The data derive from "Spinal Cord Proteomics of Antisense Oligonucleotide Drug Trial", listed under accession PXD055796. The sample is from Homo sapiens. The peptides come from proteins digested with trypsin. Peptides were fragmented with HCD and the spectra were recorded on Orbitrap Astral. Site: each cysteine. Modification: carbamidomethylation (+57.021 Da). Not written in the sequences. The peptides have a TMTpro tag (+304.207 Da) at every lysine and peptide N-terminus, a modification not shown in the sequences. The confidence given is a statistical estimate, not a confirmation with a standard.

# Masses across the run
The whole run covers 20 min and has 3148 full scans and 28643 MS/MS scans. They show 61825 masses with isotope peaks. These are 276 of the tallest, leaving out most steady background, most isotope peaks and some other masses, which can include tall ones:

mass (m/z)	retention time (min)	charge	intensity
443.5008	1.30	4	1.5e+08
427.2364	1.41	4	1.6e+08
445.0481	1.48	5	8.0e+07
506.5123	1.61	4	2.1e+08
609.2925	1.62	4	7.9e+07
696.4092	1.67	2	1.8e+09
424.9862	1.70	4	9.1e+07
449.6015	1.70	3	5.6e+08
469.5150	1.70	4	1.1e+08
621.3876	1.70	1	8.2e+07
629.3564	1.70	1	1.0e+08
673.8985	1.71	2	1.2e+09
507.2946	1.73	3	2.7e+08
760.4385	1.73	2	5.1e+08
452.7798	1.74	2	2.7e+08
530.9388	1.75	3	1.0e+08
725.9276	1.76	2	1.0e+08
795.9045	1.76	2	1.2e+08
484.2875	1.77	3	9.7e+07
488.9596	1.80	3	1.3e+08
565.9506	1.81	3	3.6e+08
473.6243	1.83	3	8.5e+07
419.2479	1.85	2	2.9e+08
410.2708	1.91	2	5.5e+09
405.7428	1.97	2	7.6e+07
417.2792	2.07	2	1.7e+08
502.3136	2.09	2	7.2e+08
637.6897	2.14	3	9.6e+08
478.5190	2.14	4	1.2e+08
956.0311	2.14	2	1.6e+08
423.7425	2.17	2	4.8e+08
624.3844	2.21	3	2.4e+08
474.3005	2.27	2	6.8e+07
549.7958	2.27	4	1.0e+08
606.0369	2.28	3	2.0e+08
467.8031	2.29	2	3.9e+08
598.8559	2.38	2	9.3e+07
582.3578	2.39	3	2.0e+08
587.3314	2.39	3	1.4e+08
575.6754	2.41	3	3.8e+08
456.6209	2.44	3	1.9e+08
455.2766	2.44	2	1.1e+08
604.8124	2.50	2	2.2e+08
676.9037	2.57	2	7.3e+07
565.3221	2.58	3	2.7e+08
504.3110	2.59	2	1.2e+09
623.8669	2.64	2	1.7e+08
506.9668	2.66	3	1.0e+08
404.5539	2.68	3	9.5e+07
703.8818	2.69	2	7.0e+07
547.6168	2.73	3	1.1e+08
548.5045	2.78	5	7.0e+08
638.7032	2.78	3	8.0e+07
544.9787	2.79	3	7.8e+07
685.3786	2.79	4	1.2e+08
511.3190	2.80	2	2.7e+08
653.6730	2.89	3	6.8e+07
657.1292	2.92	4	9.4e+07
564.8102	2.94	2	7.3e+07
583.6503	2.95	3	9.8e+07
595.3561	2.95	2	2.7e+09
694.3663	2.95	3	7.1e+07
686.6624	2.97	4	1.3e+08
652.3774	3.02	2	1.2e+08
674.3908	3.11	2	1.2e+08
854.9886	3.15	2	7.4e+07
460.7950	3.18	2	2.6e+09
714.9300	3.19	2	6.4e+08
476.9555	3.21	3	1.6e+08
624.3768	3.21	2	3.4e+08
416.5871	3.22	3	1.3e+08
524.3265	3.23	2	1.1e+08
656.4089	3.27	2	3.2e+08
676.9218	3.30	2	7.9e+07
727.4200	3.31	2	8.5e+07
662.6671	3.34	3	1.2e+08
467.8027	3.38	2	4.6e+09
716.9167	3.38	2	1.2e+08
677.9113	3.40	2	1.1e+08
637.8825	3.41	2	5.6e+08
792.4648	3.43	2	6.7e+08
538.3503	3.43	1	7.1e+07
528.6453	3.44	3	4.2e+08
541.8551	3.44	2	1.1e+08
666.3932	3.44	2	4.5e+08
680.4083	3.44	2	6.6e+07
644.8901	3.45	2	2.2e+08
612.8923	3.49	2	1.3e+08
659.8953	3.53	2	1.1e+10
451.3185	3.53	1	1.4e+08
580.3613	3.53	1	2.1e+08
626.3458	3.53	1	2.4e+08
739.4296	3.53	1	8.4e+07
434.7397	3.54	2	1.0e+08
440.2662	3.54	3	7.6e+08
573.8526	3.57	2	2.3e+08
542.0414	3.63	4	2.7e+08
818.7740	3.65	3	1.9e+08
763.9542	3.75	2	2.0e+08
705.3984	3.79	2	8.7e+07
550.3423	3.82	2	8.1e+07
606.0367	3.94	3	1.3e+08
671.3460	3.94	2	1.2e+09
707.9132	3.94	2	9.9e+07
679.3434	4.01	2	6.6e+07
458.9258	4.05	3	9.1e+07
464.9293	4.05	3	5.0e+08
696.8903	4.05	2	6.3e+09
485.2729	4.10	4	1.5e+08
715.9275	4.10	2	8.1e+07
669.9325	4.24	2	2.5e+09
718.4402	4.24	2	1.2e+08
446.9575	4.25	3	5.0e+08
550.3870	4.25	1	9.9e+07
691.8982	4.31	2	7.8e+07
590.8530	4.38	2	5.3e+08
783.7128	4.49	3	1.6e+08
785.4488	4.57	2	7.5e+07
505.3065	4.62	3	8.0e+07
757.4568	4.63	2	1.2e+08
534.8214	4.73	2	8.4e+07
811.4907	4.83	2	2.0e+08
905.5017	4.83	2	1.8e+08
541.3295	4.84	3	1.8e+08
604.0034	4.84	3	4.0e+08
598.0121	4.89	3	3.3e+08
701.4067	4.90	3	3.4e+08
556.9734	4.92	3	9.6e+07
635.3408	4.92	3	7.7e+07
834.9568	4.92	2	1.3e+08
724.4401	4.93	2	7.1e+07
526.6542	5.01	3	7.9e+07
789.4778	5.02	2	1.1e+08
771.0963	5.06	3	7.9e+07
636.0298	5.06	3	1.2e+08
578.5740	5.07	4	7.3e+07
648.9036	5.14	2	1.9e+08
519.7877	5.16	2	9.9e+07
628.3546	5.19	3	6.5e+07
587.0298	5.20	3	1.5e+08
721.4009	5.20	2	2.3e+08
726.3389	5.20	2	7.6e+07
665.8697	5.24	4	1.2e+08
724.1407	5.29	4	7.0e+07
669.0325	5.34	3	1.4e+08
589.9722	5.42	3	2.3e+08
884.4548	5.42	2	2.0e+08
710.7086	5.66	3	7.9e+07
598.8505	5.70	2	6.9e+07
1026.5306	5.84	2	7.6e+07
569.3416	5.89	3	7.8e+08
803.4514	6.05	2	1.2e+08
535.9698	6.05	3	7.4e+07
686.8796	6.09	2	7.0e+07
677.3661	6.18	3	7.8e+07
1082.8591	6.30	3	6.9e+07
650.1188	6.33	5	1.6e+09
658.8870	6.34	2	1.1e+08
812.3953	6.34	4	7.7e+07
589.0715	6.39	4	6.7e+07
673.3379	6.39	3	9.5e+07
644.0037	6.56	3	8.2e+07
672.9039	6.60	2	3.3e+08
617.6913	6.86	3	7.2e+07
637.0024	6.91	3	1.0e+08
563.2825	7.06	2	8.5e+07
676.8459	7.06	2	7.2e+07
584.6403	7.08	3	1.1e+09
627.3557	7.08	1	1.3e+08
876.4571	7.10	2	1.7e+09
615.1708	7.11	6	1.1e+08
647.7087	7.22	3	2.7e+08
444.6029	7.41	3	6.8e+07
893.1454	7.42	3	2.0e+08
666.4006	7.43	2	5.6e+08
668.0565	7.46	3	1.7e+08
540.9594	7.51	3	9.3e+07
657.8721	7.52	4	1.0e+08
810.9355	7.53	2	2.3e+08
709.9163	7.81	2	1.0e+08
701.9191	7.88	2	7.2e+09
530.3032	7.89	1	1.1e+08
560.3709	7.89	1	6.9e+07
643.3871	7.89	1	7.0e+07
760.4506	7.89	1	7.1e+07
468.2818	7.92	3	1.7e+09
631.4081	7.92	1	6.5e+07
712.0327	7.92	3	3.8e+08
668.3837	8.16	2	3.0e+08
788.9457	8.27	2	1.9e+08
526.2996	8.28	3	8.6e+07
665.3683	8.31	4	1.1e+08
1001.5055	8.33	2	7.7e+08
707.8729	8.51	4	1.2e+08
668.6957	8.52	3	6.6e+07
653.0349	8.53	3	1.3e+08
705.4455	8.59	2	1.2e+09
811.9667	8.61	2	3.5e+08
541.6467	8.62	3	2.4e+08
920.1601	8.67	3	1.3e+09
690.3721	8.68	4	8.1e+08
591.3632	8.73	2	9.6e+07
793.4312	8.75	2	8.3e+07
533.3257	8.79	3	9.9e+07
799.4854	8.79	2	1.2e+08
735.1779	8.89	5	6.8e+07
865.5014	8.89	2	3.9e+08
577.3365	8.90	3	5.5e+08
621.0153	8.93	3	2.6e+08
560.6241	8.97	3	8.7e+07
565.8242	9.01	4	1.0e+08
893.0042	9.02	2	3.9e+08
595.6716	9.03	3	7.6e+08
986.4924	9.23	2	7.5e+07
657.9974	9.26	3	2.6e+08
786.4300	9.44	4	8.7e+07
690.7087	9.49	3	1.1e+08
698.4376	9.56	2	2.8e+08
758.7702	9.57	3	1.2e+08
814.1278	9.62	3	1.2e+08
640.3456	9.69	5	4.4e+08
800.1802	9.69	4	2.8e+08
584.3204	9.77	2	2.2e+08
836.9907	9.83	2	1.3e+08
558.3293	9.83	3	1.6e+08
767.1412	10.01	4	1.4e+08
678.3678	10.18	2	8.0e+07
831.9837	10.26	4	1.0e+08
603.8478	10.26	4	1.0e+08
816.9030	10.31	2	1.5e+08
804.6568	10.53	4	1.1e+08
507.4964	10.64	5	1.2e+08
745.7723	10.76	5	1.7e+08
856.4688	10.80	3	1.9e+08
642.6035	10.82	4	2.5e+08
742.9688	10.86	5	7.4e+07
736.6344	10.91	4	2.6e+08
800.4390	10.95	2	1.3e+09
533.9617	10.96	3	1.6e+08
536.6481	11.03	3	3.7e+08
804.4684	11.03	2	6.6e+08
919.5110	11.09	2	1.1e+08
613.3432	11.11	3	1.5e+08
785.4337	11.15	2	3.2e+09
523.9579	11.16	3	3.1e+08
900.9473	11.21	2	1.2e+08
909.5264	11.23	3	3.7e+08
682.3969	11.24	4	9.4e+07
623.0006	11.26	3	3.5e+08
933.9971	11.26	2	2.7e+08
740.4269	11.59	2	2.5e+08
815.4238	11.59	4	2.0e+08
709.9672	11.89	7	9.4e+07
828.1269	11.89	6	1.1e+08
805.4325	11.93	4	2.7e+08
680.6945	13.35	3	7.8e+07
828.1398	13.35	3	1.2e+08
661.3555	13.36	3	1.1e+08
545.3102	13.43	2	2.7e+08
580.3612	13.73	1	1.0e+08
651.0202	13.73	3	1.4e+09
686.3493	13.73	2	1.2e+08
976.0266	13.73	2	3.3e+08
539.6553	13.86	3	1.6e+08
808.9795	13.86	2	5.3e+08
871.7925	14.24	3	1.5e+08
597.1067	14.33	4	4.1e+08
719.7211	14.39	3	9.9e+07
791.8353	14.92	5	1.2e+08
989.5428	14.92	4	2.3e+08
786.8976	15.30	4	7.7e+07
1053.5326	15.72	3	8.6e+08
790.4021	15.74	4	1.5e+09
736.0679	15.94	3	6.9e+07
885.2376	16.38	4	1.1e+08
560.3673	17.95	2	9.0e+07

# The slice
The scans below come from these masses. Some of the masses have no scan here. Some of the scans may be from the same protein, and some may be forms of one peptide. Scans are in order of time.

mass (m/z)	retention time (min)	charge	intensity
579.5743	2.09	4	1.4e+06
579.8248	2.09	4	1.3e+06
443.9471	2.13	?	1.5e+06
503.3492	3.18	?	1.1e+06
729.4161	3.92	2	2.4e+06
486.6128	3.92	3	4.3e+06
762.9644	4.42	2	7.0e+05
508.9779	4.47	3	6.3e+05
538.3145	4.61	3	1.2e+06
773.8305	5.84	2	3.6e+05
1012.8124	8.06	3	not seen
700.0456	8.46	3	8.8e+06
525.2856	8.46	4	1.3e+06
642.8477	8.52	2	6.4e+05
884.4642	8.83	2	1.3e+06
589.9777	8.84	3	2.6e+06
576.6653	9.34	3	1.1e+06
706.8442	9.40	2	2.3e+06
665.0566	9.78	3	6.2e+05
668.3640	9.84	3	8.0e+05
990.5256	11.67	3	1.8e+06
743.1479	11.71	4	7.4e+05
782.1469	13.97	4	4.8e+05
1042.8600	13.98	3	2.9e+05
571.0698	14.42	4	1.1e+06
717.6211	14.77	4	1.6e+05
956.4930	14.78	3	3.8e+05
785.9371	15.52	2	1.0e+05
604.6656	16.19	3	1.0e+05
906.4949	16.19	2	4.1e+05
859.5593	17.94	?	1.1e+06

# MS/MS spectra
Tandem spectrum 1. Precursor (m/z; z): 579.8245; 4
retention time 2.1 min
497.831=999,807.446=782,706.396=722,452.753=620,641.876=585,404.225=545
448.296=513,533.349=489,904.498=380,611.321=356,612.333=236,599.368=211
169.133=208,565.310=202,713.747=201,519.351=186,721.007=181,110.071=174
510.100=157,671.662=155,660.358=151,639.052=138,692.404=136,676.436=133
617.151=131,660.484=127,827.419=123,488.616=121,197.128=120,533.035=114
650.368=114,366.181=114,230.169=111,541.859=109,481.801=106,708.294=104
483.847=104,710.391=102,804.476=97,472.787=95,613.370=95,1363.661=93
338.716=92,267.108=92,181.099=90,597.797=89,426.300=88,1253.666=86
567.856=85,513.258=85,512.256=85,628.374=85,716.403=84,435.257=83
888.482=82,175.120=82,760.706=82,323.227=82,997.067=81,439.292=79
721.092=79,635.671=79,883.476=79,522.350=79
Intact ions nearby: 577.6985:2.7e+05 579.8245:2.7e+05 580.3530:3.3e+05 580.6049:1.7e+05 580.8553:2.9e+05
Peptide call: KGTVACGEPPVVEHAR via the M+1 peak
Match probability: 99%
Other contenders: n/a
Annotated peaks: 110.071 [H immonium]; 169.133 [int PV-CO]; 175.120 [y1]; 197.128 [int PV]; 267.108 [int EH]; 404.225 [y7^2]; 439.292 [b3-H2O^2]; 448.296 [b3^2]; 452.753 [y8^2]; 497.831 [b4^2]; 512.256 [y4]; 513.258 [y4 iso1]; 533.349 [b5^2]; 611.321 [y5]; 613.370 [b6^2]; 641.876 [b7^2]; 706.396 [b8^2]; 710.391 [y6]; 807.446 [y7]; 904.498 [y8]

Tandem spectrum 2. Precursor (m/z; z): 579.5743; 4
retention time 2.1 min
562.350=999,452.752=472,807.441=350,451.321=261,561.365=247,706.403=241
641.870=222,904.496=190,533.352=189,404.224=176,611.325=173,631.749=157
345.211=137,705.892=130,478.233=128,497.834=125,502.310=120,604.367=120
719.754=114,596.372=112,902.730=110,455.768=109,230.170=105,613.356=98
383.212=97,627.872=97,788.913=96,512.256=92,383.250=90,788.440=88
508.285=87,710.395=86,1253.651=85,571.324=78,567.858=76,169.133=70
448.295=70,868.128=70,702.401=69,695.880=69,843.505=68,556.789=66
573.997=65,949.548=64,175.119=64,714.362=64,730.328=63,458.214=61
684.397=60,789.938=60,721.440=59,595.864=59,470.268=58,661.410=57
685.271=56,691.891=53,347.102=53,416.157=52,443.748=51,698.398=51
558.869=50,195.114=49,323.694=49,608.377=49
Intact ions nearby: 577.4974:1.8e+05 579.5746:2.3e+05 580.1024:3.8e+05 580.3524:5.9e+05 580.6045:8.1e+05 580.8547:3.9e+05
Peptide call: KGTVACGEPPVVEHAR
Match probability: 99%
Other contenders: n/a
Annotated peaks: 175.119 [y1]; 347.102 [int CGE]; 383.212 [y3]; 404.224 [y7^2]; 443.748 [y8-H2O^2]; 448.295 [b3^2]; 452.752 [y8^2]; 497.834 [b4^2]; 512.256 [y4]; 533.352 [b5^2]; 604.367 [b6-H2O^2]; 611.325 [y5]; 613.356 [b6^2]; 641.870 [b7^2]; 706.403 [b8^2]; 710.395 [y6]; 807.441 [y7]; 904.496 [y8]

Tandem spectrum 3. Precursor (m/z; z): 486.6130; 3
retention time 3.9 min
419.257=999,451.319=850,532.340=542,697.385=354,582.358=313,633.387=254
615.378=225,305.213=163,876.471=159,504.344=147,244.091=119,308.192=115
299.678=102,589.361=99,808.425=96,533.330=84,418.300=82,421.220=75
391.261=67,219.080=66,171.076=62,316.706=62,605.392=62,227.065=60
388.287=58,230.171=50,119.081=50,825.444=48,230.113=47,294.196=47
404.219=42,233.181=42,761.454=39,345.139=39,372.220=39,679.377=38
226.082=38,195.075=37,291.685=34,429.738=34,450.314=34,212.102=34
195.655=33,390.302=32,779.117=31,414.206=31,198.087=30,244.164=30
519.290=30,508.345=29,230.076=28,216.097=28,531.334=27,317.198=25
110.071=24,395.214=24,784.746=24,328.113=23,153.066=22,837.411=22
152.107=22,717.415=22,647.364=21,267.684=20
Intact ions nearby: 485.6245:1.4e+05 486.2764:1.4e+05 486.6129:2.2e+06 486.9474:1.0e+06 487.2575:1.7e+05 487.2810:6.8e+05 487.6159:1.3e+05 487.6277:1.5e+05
Peptide call: NLTQDMK
Match probability: 99%
Other contenders: n/a
Annotated peaks: 212.102 [int TQ-H2O]; 216.097 [int QD-CO]; 230.113 [int TQ]; 244.091 [int QD]; 291.685 [y2^2]; 305.213 [whole tag]; 345.139 [int TQD]; 391.261 [a1]; 404.219 [y4-H2O^2]; 419.257 [b1]; 451.319 [y1]; 504.344 [a2]; 532.340 [b2]; 582.358 [y2]; 605.392 [a3]; 615.378 [b3-H2O]; 633.387 [b3]; 679.377 [y3-H2O]; 697.385 [y3]; 825.444 [y4]; 876.471 [b5]

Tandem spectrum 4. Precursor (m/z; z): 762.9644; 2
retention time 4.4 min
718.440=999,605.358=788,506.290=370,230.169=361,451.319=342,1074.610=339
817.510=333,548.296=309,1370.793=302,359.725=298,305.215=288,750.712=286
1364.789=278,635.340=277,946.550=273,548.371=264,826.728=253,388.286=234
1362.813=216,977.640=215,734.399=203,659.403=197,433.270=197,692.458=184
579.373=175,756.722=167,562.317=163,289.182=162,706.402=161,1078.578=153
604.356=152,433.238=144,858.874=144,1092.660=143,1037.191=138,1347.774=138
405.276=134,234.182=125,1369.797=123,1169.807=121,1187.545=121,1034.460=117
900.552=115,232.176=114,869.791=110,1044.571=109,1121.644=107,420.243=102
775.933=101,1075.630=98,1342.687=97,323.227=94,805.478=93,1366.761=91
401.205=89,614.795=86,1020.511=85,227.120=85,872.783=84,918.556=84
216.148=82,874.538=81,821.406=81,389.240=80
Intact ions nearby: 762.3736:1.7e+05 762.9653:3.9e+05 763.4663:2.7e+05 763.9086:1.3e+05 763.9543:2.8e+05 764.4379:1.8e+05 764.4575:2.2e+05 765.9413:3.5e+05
Peptide call: QN[Deamidated]SVVLQK
Match probability: 99%
Other contenders: n/a
Annotated peaks: 305.215 [whole tag]; 401.205 [int N[Deamidated]SVV]; 405.276 [a1]; 433.270 [b1]; 451.319 [y1]; 548.296 [b2]; 579.373 [y2]; 635.340 [b3]; 692.458 [y3]; 706.402 [a4]; 734.399 [b4]; 918.556 [a6]; 946.550 [b6]; 977.640 [y6]; 1074.610 [b7]; 1075.630 [y7-NH3]; 1092.660 [y7]

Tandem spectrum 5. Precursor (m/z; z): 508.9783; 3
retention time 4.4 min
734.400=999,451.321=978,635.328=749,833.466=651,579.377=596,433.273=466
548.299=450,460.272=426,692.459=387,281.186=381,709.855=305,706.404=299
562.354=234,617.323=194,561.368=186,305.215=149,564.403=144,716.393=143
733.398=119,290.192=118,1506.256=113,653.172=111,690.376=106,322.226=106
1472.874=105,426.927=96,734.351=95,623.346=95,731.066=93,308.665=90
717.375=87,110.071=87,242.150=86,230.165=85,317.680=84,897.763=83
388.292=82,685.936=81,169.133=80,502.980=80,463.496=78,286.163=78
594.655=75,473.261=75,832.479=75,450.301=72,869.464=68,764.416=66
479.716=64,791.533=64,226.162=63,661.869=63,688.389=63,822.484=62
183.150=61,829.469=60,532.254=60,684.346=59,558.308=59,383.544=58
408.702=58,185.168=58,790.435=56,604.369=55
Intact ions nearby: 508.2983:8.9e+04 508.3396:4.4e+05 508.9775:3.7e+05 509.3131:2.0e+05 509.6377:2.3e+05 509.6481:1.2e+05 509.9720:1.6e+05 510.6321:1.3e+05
Same neutral mass as scan 4, at another charge and at about the same time. Shared peaks include scan 4's b1, b2, b3, b4, y1, y2 and y3.
Peptide call: QN[Deamidated]SVVLQK
Match probability: 99%
Other contenders: n/a
Annotated peaks: 226.162 [y1^2]; 242.150 [int LQ]; 290.192 [y2^2]; 305.215 [whole tag]; 433.273 [b1]; 451.321 [y1]; 502.980 [parent-H2O^3]; 548.299 [b2]; 561.368 [y2-H2O]; 562.354 [y2-NH3]; 579.377 [y2]; 617.323 [b3-H2O]; 635.328 [b3]; 692.459 [y3]; 706.404 [a4]; 716.393 [b4-H2O]; 717.375 [b4-NH3]; 734.400 [b4]; 791.533 [y4]; 833.466 [b5]

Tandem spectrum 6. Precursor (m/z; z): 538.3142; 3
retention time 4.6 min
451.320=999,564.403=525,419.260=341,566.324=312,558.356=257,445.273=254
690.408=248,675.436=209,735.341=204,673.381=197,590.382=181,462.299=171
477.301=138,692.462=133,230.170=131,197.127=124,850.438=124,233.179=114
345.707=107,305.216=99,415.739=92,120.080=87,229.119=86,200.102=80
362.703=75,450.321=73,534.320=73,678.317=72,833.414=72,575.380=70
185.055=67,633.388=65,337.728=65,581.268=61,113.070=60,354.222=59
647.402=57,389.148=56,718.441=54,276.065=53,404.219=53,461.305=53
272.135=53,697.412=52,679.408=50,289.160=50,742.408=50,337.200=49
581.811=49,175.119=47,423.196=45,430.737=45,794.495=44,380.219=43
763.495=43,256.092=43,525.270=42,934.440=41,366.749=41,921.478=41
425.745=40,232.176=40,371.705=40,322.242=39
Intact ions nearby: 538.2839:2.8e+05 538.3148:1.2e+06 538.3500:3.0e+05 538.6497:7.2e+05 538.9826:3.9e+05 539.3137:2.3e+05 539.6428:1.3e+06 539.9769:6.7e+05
Peptide call: unassigned

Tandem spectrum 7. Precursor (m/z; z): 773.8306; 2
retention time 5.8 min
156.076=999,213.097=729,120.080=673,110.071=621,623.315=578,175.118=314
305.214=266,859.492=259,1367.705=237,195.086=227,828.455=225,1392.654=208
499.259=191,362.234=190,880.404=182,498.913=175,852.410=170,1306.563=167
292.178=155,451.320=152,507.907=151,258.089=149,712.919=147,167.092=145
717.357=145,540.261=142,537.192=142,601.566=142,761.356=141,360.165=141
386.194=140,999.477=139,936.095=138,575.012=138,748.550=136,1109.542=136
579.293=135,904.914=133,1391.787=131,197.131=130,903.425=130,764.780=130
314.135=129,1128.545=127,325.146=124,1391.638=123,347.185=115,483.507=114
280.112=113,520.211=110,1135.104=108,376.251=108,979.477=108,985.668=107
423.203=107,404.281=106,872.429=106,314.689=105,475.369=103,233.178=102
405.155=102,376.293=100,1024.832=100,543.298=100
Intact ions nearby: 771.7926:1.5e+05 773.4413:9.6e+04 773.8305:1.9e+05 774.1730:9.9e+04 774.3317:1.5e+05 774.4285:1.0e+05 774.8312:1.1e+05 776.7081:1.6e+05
Peptide call: GCTPCFCFGH
Match probability: 99%
Other contenders: n/a
Annotated peaks: 110.071 [H immonium]; 120.080 [F immonium]; 156.076 [y1]; 195.086 [y2-H2O]; 213.097 [y2]; 305.214 [whole tag]; 360.165 [y3]; 362.234 [b1]; 405.155 [int PCF]; 623.315 [b3]

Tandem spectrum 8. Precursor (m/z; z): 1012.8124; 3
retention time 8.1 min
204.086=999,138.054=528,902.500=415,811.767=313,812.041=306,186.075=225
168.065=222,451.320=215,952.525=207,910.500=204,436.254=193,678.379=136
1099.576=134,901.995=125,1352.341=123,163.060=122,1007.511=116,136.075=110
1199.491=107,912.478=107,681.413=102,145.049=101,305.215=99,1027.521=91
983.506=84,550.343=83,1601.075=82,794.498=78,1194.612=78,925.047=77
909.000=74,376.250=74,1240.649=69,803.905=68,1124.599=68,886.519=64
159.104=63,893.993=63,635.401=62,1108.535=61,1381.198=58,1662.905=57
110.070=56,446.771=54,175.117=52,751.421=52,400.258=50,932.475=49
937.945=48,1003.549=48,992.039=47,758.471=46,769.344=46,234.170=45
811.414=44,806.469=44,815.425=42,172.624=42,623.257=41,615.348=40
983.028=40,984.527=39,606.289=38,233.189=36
Peptide call: MLEAYN[Glycan:HexNAc2Hex5]LTEK
Match probability: 90%
Other contenders: n/a
Annotated peaks: 136.075 [Y immonium]; 138.054 [oxonium HexNAc fragment]; 168.065 [oxonium HexNAc-2H2O]; 186.075 [oxonium HexNAc-H2O]; 204.086 [oxonium HexNAc]; 305.215 [whole tag]; 436.254 [b1]; 451.320 [y1]; 678.379 [b3]; 681.413 [y3]; 794.498 [y4]; 910.500 [Y0^2]; 912.478 [b5]; 1194.612 [Y3^2]; 1240.649 [b8]

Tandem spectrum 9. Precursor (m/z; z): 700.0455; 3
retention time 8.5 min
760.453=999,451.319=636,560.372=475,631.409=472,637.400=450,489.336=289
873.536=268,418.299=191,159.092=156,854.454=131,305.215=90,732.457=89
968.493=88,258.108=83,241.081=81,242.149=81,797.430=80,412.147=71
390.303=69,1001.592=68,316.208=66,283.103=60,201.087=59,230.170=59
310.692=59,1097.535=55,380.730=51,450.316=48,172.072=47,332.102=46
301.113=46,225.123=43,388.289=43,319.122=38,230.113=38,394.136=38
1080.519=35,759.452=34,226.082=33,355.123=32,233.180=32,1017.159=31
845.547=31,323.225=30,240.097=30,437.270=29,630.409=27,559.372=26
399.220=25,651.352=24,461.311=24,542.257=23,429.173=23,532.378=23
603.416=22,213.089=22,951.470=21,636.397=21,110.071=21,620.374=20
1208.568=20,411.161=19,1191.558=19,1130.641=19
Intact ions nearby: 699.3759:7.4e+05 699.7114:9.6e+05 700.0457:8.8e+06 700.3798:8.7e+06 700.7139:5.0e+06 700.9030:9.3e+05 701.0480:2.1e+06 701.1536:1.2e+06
Peptide call: LAAAELQENGCWK
Match probability: 99%
Other contenders: n/a
Annotated peaks: 159.092 [W immonium]; 172.072 [int NG]; 201.087 [int AE]; 230.113 [int QE-CO]; 240.097 [int QE-H2O]; 242.149 [int LQ]; 258.108 [int QE]; 283.103 [int ENG-H2O]; 301.113 [int ENG]; 305.215 [whole tag]; 310.692 [y2-NH3^2]; 332.102 [int NGC]; 390.303 [a1]; 399.220 [y3^2]; 418.299 [b1]; 429.173 [int QENG]; 451.319 [y1]; 489.336 [b2]; 532.378 [a3]; 560.372 [b3]; 603.416 [a4]; 620.374 [y2-NH3]; 631.409 [b4]; 637.400 [y2]; 732.457 [a5]; 760.453 [b5]; 797.430 [y3]; 845.547 [a6]; 854.454 [y4]; 873.536 [b6]; 951.470 [y5-NH3]; 968.493 [y5]; 1001.592 [b7]; 1080.519 [y6-NH3]; 1097.535 [y6]; 1130.641 [b8]; 1208.568 [y7-NH3]

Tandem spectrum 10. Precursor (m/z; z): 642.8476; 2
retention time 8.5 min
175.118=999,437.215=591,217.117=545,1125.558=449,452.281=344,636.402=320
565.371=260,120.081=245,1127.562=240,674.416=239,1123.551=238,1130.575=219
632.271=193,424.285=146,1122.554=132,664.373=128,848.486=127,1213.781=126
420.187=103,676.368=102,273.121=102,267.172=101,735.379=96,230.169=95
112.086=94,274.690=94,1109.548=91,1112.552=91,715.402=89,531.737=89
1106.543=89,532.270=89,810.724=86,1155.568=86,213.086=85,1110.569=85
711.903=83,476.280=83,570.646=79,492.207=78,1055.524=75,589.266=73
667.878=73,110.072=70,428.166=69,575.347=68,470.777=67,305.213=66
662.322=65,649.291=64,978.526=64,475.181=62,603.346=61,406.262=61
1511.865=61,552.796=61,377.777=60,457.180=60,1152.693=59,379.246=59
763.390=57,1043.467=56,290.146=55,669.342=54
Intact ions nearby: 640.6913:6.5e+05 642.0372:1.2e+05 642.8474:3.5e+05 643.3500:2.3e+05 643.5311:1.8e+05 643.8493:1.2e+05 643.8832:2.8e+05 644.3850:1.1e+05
Peptide call: FLAPDFDR
Match probability: 99%
Other contenders: n/a
Annotated peaks: 112.086 [R-NH3 immonium]; 120.081 [F immonium]; 175.118 [y1]; 213.086 [int PD]; 273.121 [y2-NH3]; 290.146 [y2]; 305.213 [whole tag]; 420.187 [y3-NH3]; 424.285 [a1]; 437.215 [y3]; 452.281 [b1]; 475.181 [int PDFD]; 565.371 [b2]; 632.271 [y5-NH3]; 636.402 [b3]; 649.291 [y5]; 848.486 [b5]; 1110.569 [b7]

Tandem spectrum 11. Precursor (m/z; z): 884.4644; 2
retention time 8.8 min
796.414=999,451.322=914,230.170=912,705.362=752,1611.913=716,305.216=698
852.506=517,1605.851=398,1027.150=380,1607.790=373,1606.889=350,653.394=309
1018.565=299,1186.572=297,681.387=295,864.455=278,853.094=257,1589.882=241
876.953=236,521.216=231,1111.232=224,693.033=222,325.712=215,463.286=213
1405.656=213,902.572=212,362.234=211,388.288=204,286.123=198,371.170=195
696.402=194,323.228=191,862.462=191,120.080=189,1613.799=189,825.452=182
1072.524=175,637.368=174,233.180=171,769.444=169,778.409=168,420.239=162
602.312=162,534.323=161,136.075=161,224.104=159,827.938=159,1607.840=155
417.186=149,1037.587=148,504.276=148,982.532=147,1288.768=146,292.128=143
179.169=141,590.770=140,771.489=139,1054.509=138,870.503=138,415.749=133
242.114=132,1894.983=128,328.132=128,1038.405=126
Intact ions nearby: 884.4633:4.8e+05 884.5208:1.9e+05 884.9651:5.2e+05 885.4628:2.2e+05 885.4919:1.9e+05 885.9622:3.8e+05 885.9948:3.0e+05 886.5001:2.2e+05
Peptide call: GTAFDFENMK
Match probability: 99%
Other contenders: n/a
Annotated peaks: 120.080 [F immonium]; 305.216 [whole tag]; 362.234 [b1]; 451.322 [y1]; 463.286 [b2]; 534.323 [b3]; 653.394 [a4]; 681.387 [b4]; 696.402 [y3]; 778.409 [b5-H2O]; 796.414 [b5]; 825.452 [y4]; 1054.509 [b7-H2O]; 1072.524 [b7]; 1186.572 [b8]

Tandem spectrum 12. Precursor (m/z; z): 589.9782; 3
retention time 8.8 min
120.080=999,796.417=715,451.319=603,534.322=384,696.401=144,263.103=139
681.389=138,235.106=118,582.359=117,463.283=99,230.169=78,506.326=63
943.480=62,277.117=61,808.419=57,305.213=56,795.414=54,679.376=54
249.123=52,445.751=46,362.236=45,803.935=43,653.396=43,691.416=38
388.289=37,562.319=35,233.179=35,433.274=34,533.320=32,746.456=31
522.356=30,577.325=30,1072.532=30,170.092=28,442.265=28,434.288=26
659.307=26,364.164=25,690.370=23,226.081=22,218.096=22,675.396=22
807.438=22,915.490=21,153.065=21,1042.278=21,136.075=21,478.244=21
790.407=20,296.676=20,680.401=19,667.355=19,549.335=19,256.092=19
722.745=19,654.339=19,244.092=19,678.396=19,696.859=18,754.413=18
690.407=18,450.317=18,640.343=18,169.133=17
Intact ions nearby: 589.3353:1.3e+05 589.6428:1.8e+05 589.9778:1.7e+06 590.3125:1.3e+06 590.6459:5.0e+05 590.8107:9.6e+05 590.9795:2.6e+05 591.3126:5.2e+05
Same neutral mass as scan 11, at another charge and at about the same time. The peaks in common include that scan's b1, b2, b3, b4, b5, b7, y1 and y3.
Peptide call: GTAFDFENMK
Match probability: 99%
Other contenders: n/a
Annotated peaks: 120.080 [F immonium]; 226.081 [int EN-H2O]; 235.106 [int FD-CO]; 244.092 [int EN]; 249.123 [int FE-CO]; 263.103 [int FD]; 277.117 [int FE]; 305.213 [whole tag]; 362.236 [b1]; 434.288 [y1-NH3]; 451.319 [y1]; 463.283 [b2]; 478.244 [y5-NH3^2]; 506.326 [a3]; 534.322 [b3]; 582.359 [y2]; 653.396 [a4]; 678.396 [y3-H2O]; 679.376 [y3-NH3]; 681.389 [b4]; 696.401 [y3]; 796.417 [b5]; 807.438 [y4-H2O]; 808.419 [y4-NH3]; 915.490 [a6]; 943.480 [b6]; 1072.532 [b7]

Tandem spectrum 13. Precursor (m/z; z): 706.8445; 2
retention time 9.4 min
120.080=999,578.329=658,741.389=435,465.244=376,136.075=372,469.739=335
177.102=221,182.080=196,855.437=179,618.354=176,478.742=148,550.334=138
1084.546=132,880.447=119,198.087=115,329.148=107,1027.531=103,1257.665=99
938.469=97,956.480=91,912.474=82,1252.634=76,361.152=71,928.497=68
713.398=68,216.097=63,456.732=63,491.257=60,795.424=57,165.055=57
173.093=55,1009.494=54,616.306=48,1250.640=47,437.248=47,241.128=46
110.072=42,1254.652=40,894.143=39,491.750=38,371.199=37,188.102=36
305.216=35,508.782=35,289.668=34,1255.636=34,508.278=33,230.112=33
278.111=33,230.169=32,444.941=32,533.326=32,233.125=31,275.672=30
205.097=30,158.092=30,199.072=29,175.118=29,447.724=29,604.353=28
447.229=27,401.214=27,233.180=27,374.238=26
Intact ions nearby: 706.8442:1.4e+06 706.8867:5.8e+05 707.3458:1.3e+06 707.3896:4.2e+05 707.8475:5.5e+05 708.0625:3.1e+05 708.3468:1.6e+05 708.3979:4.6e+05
Peptide call: CIYNTAGFY
Match probability: 99%
Other contenders: n/a
Annotated peaks: 120.080 [F immonium]; 136.075 [Y immonium]; 173.093 [int TA]; 177.102 [int GF-CO]; 182.080 [y1]; 188.102 [int NT-CO]; 198.087 [int NT-H2O]; 205.097 [int GF]; 216.097 [int NT]; 230.112 [int TAG]; 278.111 [int YN]; 305.216 [whole tag]; 329.148 [y2]; 437.248 [a1]; 465.244 [b1]; 550.334 [a2]; 578.329 [b2]; 713.398 [a3]; 741.389 [b3]; 855.437 [b4]; 938.469 [b5-H2O]; 956.480 [b5]; 1009.494 [b6-H2O]; 1027.531 [b6]; 1084.546 [b7]

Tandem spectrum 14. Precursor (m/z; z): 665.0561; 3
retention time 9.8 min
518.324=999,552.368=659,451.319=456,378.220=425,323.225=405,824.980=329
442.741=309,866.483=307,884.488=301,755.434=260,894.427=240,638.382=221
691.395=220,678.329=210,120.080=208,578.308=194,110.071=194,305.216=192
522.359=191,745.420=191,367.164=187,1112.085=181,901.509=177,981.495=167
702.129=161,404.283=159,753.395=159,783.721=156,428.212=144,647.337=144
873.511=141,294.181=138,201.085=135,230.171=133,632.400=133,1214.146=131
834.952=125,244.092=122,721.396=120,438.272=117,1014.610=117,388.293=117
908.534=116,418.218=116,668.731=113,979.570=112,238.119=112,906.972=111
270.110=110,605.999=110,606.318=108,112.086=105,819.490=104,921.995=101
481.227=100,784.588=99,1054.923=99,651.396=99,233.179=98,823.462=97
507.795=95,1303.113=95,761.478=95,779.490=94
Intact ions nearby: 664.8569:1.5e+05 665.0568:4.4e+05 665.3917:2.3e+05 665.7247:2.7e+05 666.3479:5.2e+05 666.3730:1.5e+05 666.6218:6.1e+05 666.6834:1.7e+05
Peptide call: VNPR[Deamidated]EIAENITK
Match probability: 80%
Other contenders: n/a
Annotated peaks: 305.216 [whole tag]; 378.220 [b4-NH3^2]; 404.283 [b1]; 428.212 [int IAEN]; 442.741 [b5-NH3^2]; 451.319 [y1]; 507.795 [b6^2]; 518.324 [b2]; 552.368 [y2]; 721.396 [b10^2]; 755.434 [b4-NH3]; 761.478 [y4-H2O]; 779.490 [y4]; 873.511 [a5]; 884.488 [b5-NH3]; 901.509 [b5]; 908.534 [y5]; 979.570 [y6]; 1014.610 [b6]

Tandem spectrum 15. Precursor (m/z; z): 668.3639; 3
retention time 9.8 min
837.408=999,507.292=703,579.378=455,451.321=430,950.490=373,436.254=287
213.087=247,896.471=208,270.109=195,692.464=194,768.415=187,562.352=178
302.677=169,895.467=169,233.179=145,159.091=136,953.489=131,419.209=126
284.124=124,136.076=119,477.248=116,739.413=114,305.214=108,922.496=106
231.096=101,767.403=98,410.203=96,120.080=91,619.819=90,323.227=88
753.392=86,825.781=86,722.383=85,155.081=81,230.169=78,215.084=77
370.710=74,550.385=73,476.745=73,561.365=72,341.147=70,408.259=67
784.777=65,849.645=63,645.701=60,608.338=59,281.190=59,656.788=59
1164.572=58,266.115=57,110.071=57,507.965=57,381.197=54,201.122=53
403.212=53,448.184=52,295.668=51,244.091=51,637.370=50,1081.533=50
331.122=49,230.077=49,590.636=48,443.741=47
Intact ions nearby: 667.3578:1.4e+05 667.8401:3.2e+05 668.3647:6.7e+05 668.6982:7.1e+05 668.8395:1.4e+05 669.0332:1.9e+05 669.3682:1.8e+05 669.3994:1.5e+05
Peptide call: MATNDLMTELQK
Match probability: 99%
Other contenders: n/a
Annotated peaks: 213.087 [int TE-H2O]; 230.077 [int ND]; 231.096 [int TE]; 305.214 [whole tag]; 331.122 [int TND]; 408.259 [a1]; 436.254 [b1]; 451.321 [y1]; 507.292 [b2]; 561.365 [y2-H2O]; 562.352 [y2-NH3]; 579.378 [y2]; 608.338 [b3]; 692.464 [y3]; 722.383 [b4]; 837.408 [b5]; 922.496 [a6]; 950.490 [b6]; 1081.533 [b7]; 1164.572 [b8-H2O]

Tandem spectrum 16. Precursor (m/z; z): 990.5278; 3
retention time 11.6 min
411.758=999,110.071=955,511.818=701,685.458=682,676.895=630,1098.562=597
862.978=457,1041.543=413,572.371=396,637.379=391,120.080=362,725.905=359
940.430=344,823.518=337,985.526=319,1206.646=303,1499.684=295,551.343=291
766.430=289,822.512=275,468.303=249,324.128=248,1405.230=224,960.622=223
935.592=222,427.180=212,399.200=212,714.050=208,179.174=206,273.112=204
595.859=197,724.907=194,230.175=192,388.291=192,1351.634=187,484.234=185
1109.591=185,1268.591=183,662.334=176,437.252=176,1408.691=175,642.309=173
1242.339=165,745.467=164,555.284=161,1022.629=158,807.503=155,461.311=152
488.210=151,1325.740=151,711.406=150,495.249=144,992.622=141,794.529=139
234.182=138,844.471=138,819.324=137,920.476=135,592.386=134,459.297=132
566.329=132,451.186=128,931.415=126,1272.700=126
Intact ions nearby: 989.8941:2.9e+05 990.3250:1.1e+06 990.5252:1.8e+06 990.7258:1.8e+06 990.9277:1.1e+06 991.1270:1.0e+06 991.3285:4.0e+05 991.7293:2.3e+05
Peptide call: GPLLHISPAEELYFGSTESGEK
Match probability: 98%
Other contenders: n/a
Annotated peaks: 110.071 [H immonium]; 120.080 [F immonium]; 411.758 [b5^2]; 427.180 [int PAEE]; 459.297 [b2]; 468.303 [b6^2]; 511.818 [b7^2]; 551.343 [b8-H2O^2]; 572.371 [b3]; 595.859 [b9^2]; 637.379 [y3]; 685.458 [b4]; 724.907 [b11^2]; 822.512 [b5]; 862.978 [b13^2]; 935.592 [b6]; 1022.629 [b7]; 1041.543 [y7]; 1098.562 [y8]; 1408.691 [y10]

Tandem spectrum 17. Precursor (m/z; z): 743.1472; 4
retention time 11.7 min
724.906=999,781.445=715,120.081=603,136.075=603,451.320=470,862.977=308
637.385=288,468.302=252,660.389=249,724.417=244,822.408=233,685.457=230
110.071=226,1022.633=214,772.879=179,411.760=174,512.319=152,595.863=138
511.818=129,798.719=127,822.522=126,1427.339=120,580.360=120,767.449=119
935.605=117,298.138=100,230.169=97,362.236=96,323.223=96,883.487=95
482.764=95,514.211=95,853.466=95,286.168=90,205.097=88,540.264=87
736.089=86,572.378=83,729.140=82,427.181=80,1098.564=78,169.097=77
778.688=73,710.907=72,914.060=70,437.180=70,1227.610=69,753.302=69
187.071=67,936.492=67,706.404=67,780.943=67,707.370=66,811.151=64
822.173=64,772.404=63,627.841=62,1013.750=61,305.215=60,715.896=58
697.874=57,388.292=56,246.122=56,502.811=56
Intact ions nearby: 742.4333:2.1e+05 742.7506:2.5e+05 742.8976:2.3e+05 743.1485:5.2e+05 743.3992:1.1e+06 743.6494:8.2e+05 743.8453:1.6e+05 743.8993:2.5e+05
Same neutral mass as scan 16, in a different charge state and at about the same time. Recurring here: scan 16's b6^2, b7, b7^2, b9^2, b11^2, b13^2, y3 and y8.
Peptide call: GPLLHISPAEELYFGSTESGEK
Match probability: 99%
Other contenders: n/a
Annotated peaks: 110.071 [H immonium]; 120.081 [F immonium]; 136.075 [Y immonium]; 169.097 [int PA]; 187.071 [int GE]; 205.097 [int FG]; 298.138 [int PAE]; 305.215 [whole tag]; 362.236 [b1]; 411.760 [b5^2]; 427.181 [int PAEE]; 451.320 [y1]; 468.302 [b6^2]; 502.811 [b7-H2O^2]; 511.818 [b7^2]; 512.319 [b7^2 iso1]; 540.264 [int PAEEL]; 572.378 [b3]; 580.360 [y2]; 595.863 [b9^2]; 637.385 [y3]; 660.389 [b10^2]; 685.457 [b4]; 706.404 [y4-H2O]; 715.896 [b11-H2O^2]; 724.417 [y4]; 724.906 [b11^2]; 781.445 [b12^2]; 822.522 [b5]; 853.466 [y5]; 862.977 [b13^2]; 935.605 [b6]; 936.492 [y6-H2O]; 1022.633 [b7]; 1098.564 [y8]; 1227.610 [y9-H2O]

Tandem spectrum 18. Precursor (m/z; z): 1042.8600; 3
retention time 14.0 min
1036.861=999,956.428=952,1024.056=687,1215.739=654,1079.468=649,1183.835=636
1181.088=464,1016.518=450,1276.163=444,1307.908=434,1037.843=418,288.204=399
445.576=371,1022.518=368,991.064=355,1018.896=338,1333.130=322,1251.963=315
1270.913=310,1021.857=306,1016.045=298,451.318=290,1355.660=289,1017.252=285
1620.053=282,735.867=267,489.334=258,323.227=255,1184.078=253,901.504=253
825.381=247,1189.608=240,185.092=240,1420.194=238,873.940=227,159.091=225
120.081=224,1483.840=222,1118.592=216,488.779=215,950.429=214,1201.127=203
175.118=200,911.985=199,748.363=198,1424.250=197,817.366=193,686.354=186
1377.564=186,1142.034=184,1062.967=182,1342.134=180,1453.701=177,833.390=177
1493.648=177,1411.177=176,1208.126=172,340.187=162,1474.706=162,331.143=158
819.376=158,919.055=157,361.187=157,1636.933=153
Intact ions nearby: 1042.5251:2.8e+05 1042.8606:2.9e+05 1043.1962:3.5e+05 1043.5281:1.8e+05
Peptide call: RPLFLAPDFDRWLDESDAEMELR via the M+1 peak
Match probability: 90%
Other contenders: n/a
Annotated peaks: 120.081 [F immonium]; 159.091 [W immonium]; 175.118 [y1]; 288.204 [y2]; 748.363 [y6]; 817.366 [int PDFDRW]; 825.381 [y13^2]; 950.429 [y8]; 956.428 [y15^2]; 1024.056 [b14^2]; 1079.468 [y9]; 1181.088 [b17-NH3^2]; 1189.608 [b17^2]; 1333.130 [y22^2]; 1411.177 [b21-NH3^2]; 1493.648 [y12]

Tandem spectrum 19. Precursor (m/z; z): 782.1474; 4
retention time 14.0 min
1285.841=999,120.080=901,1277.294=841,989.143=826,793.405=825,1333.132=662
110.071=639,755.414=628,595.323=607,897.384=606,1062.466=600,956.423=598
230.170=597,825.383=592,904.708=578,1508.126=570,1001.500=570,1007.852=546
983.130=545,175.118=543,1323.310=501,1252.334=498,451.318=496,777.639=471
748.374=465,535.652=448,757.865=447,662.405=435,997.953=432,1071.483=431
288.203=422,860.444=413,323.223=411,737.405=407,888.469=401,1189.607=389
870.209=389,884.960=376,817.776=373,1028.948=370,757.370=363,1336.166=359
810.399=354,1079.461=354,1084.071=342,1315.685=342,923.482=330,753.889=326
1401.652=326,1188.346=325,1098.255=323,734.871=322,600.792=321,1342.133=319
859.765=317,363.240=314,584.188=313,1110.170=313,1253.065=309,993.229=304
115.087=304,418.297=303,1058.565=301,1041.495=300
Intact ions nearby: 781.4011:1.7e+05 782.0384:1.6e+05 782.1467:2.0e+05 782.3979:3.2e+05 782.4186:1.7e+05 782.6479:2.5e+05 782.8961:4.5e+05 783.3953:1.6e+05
Peptide call: RPLFLAPDFDRWLDESDAEMELR
Match probability: 90%
Other contenders: n/a
Annotated peaks: 120.080 [F immonium]; 175.118 [y1]; 288.203 [y2]; 748.374 [y6]; 777.639 [parent-H2O^4]; 793.405 [b17^3]; 825.383 [y13^2]; 956.423 [y15^2]; 1062.466 [y17^2]; 1079.461 [y9]; 1189.607 [b17^2]; 1333.132 [y22^2]

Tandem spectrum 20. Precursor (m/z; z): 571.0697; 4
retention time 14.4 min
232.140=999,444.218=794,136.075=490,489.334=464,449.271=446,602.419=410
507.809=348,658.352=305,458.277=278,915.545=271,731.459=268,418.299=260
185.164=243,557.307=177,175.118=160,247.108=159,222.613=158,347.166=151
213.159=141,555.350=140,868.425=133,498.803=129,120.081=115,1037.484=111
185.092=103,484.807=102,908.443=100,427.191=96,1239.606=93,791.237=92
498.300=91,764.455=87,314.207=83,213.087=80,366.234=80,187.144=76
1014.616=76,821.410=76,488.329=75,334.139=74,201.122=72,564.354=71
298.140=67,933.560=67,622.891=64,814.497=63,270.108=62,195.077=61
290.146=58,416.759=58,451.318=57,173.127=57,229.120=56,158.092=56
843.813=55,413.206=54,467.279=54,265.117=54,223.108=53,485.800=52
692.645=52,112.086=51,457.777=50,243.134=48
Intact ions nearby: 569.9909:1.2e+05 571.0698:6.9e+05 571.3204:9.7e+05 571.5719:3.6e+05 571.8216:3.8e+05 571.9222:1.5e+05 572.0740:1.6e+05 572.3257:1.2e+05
Peptide call: LALETTVLVESYTLPDGR
Match probability: 99%
Other contenders: n/a
Annotated peaks: 112.086 [R-NH3 immonium]; 136.075 [Y immonium]; 158.092 [y1-NH3]; 173.127 [int TV-CO]; 175.118 [y1]; 185.092 [int PD-CO]; 185.164 [int VL-CO]; 201.122 [int TV]; 213.087 [int PD]; 213.159 [int VL]; 222.613 [y4^2]; 229.120 [int VE]; 232.140 [y2]; 243.134 [int LE]; 247.108 [int YT-H2O]; 265.117 [int YT]; 270.108 [int PDG]; 314.207 [int TVL]; 347.166 [y3]; 418.299 [b1]; 427.191 [y4-NH3]; 444.218 [y4]; 489.334 [b2]; 557.307 [y5]; 602.419 [b3]; 658.352 [y6]; 731.459 [b4]; 814.497 [b5-H2O]; 821.410 [y7]; 908.443 [y8]; 915.545 [b6-H2O]; 933.560 [b6]; 1014.616 [b7-H2O]; 1037.484 [y9]

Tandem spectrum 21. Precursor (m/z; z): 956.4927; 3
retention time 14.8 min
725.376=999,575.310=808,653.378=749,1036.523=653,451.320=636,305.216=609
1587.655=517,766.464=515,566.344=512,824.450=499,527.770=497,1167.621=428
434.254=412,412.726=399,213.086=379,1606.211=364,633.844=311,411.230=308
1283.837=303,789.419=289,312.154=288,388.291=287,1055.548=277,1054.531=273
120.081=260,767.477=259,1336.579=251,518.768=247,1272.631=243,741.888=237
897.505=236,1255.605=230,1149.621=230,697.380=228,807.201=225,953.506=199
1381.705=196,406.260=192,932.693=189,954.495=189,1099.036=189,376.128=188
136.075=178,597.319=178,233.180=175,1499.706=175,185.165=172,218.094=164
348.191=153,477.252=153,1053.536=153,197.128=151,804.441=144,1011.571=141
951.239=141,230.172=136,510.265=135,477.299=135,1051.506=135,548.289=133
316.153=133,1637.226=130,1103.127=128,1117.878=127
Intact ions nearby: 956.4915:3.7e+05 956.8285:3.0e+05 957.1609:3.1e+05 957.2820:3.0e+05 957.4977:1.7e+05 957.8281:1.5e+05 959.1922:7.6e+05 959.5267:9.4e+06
Peptide call: EYQVETIVDTLCTNMLSDK
Match probability: 99%
Other contenders: n/a
Annotated peaks: 136.075 [Y immonium]; 305.216 [whole tag]; 316.153 [int VDT]; 376.128 [int CTN]; 406.260 [a1]; 434.254 [b1]; 451.320 [y1]; 548.289 [y7-NH3^2]; 566.344 [y2]; 597.319 [b2]; 653.378 [y3]; 697.380 [a3]; 725.376 [b3]; 766.464 [y4]; 824.450 [b4]; 897.505 [y5]; 953.506 [b5]; 1036.523 [b6-H2O]; 1054.531 [b6]; 1149.621 [b7-H2O]; 1167.621 [b7]; 1255.605 [y8-NH3]; 1272.631 [y8]; 1381.705 [b9]

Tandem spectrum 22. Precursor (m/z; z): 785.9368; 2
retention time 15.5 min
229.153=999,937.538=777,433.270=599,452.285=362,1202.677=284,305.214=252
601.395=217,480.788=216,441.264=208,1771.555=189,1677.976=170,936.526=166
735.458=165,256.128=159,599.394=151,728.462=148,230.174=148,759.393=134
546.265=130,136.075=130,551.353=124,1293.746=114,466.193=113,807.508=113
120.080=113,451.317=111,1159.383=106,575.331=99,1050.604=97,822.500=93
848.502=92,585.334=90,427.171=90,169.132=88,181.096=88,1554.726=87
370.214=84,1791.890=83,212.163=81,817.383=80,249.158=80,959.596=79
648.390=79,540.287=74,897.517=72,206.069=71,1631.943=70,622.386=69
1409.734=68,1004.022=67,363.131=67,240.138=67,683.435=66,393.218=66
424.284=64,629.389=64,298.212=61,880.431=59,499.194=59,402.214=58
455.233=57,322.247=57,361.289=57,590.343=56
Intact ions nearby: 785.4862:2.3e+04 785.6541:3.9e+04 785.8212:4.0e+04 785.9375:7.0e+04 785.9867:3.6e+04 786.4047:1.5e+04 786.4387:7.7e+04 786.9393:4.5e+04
Peptide call: FVAISDLYEPI
Match probability: 99%
Other contenders: n/a
Annotated peaks: 120.080 [F immonium]; 136.075 [Y immonium]; 229.153 [y2]; 305.214 [whole tag]; 424.284 [a1]; 452.285 [b1]; 551.353 [b2]; 622.386 [b3]; 735.458 [b4]; 822.500 [b5]; 937.538 [b6]; 1050.604 [b7]

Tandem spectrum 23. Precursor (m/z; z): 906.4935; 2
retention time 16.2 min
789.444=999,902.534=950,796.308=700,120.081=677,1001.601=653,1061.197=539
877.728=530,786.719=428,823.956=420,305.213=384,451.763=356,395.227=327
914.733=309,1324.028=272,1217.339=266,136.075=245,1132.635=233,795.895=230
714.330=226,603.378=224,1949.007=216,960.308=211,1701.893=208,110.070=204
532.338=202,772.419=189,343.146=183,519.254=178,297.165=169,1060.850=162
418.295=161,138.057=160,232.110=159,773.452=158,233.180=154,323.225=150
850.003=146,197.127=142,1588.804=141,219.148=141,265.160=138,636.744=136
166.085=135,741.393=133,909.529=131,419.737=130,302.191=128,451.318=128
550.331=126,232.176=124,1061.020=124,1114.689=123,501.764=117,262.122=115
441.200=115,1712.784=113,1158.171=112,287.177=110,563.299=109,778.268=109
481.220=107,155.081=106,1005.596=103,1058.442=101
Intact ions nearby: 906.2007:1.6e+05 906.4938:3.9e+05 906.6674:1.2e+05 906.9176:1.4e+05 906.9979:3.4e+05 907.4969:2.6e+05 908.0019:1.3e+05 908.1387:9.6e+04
Peptide call: LNAGEIVIGDGGFVF
Match probability: 99%
Other contenders: n/a
Annotated peaks: 120.081 [F immonium]; 166.085 [y1]; 265.160 [y2]; 305.213 [whole tag]; 418.295 [b1]; 532.338 [b2]; 603.378 [b3]; 772.419 [b5-NH3]; 789.444 [b5]; 902.534 [b6]; 1001.601 [b7]; 1114.689 [b8]

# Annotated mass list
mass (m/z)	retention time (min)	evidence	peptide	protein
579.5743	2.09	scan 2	KGTVACGEPPVVEHAR	ACAN
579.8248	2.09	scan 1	KGTVACGEPPVVEHAR via the M+1 peak	ACAN
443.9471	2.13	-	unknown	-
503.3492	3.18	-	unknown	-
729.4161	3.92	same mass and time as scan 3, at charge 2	NLTQDMK	LANCL1
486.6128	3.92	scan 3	NLTQDMK	LANCL1
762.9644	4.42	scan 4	QN[Deamidated]SVVLQK	COL12A1
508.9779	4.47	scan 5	QN[Deamidated]SVVLQK	COL12A1
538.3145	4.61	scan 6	unknown	-
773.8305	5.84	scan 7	GCTPCFCFGH	LAMC1
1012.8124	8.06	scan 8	MLEAYN[Glycan:HexNAc2Hex5]LTEK	COL12A1
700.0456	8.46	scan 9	LAAAELQENGCWK	PGM2L1
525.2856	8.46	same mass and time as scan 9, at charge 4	LAAAELQENGCWK	PGM2L1
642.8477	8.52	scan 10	FLAPDFDR	HACD3
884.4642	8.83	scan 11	GTAFDFENMK	GDI1
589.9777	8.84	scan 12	GTAFDFENMK	GDI1
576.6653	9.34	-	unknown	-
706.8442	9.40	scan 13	CIYNTAGFY	LAMC1
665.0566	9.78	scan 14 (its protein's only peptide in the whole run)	VNPR[Deamidated]EIAENITK (uncertain)	RARS1, if the peptide is right (rests on one peptide)
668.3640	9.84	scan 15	MATNDLMTELQK	CAND1
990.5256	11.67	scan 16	GPLLHISPAEELYFGSTESGEK	MOSPD2
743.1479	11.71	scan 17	GPLLHISPAEELYFGSTESGEK	MOSPD2
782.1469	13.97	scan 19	RPLFLAPDFDRWLDESDAEMELR	HACD3
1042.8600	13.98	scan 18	RPLFLAPDFDRWLDESDAEMELR via the M+1 peak	HACD3
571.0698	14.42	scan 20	LALETTVLVESYTLPDGR	ACTR2
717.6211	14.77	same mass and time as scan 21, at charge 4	EYQVETIVDTLCTNMLSDK	CAND1
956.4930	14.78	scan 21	EYQVETIVDTLCTNMLSDK	CAND1
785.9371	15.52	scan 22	FVAISDLYEPI	GDI1
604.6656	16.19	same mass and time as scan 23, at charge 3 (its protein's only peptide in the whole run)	LNAGEIVIGDGGFVF	BHMT (rests on one peptide)
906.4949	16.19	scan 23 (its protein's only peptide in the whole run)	LNAGEIVIGDGGFVF	BHMT (rests on one peptide)
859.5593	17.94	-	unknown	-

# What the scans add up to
- Scans 4, 5 and 8: 2 peptides of Collagen alpha-1(XII) chain (COL12A1, Q99715). These scans cover residues 1805-1812 and 2523-2532 of its 3063 residues.
- Scans 7 and 13: 2 peptides of Laminin subunit gamma-1 (LAMC1, P11047). These scans cover residues 491-500 and 852-860 of its 1609 residues.
- Scans 10, 18 and 19: 2 peptides of Very-long-chain (3R)-3-hydroxyacyl-CoA dehydratase 3 (HACD3, Q9P035). These scans cover residues 99-121 of its 362 residues.
- Scans 11, 12 and 22: 2 peptides of Rab GDP dissociation inhibitor alpha (GDI1, P31150). These scans cover residues 380-390 and 426-435 of its 447 residues.
- Scans 15 and 21: 2 peptides of Cullin-associated NEDD8-dissociated protein 1 (CAND1, Q86VP6). These scans cover residues 25-36 and 81-99 of its 1230 residues.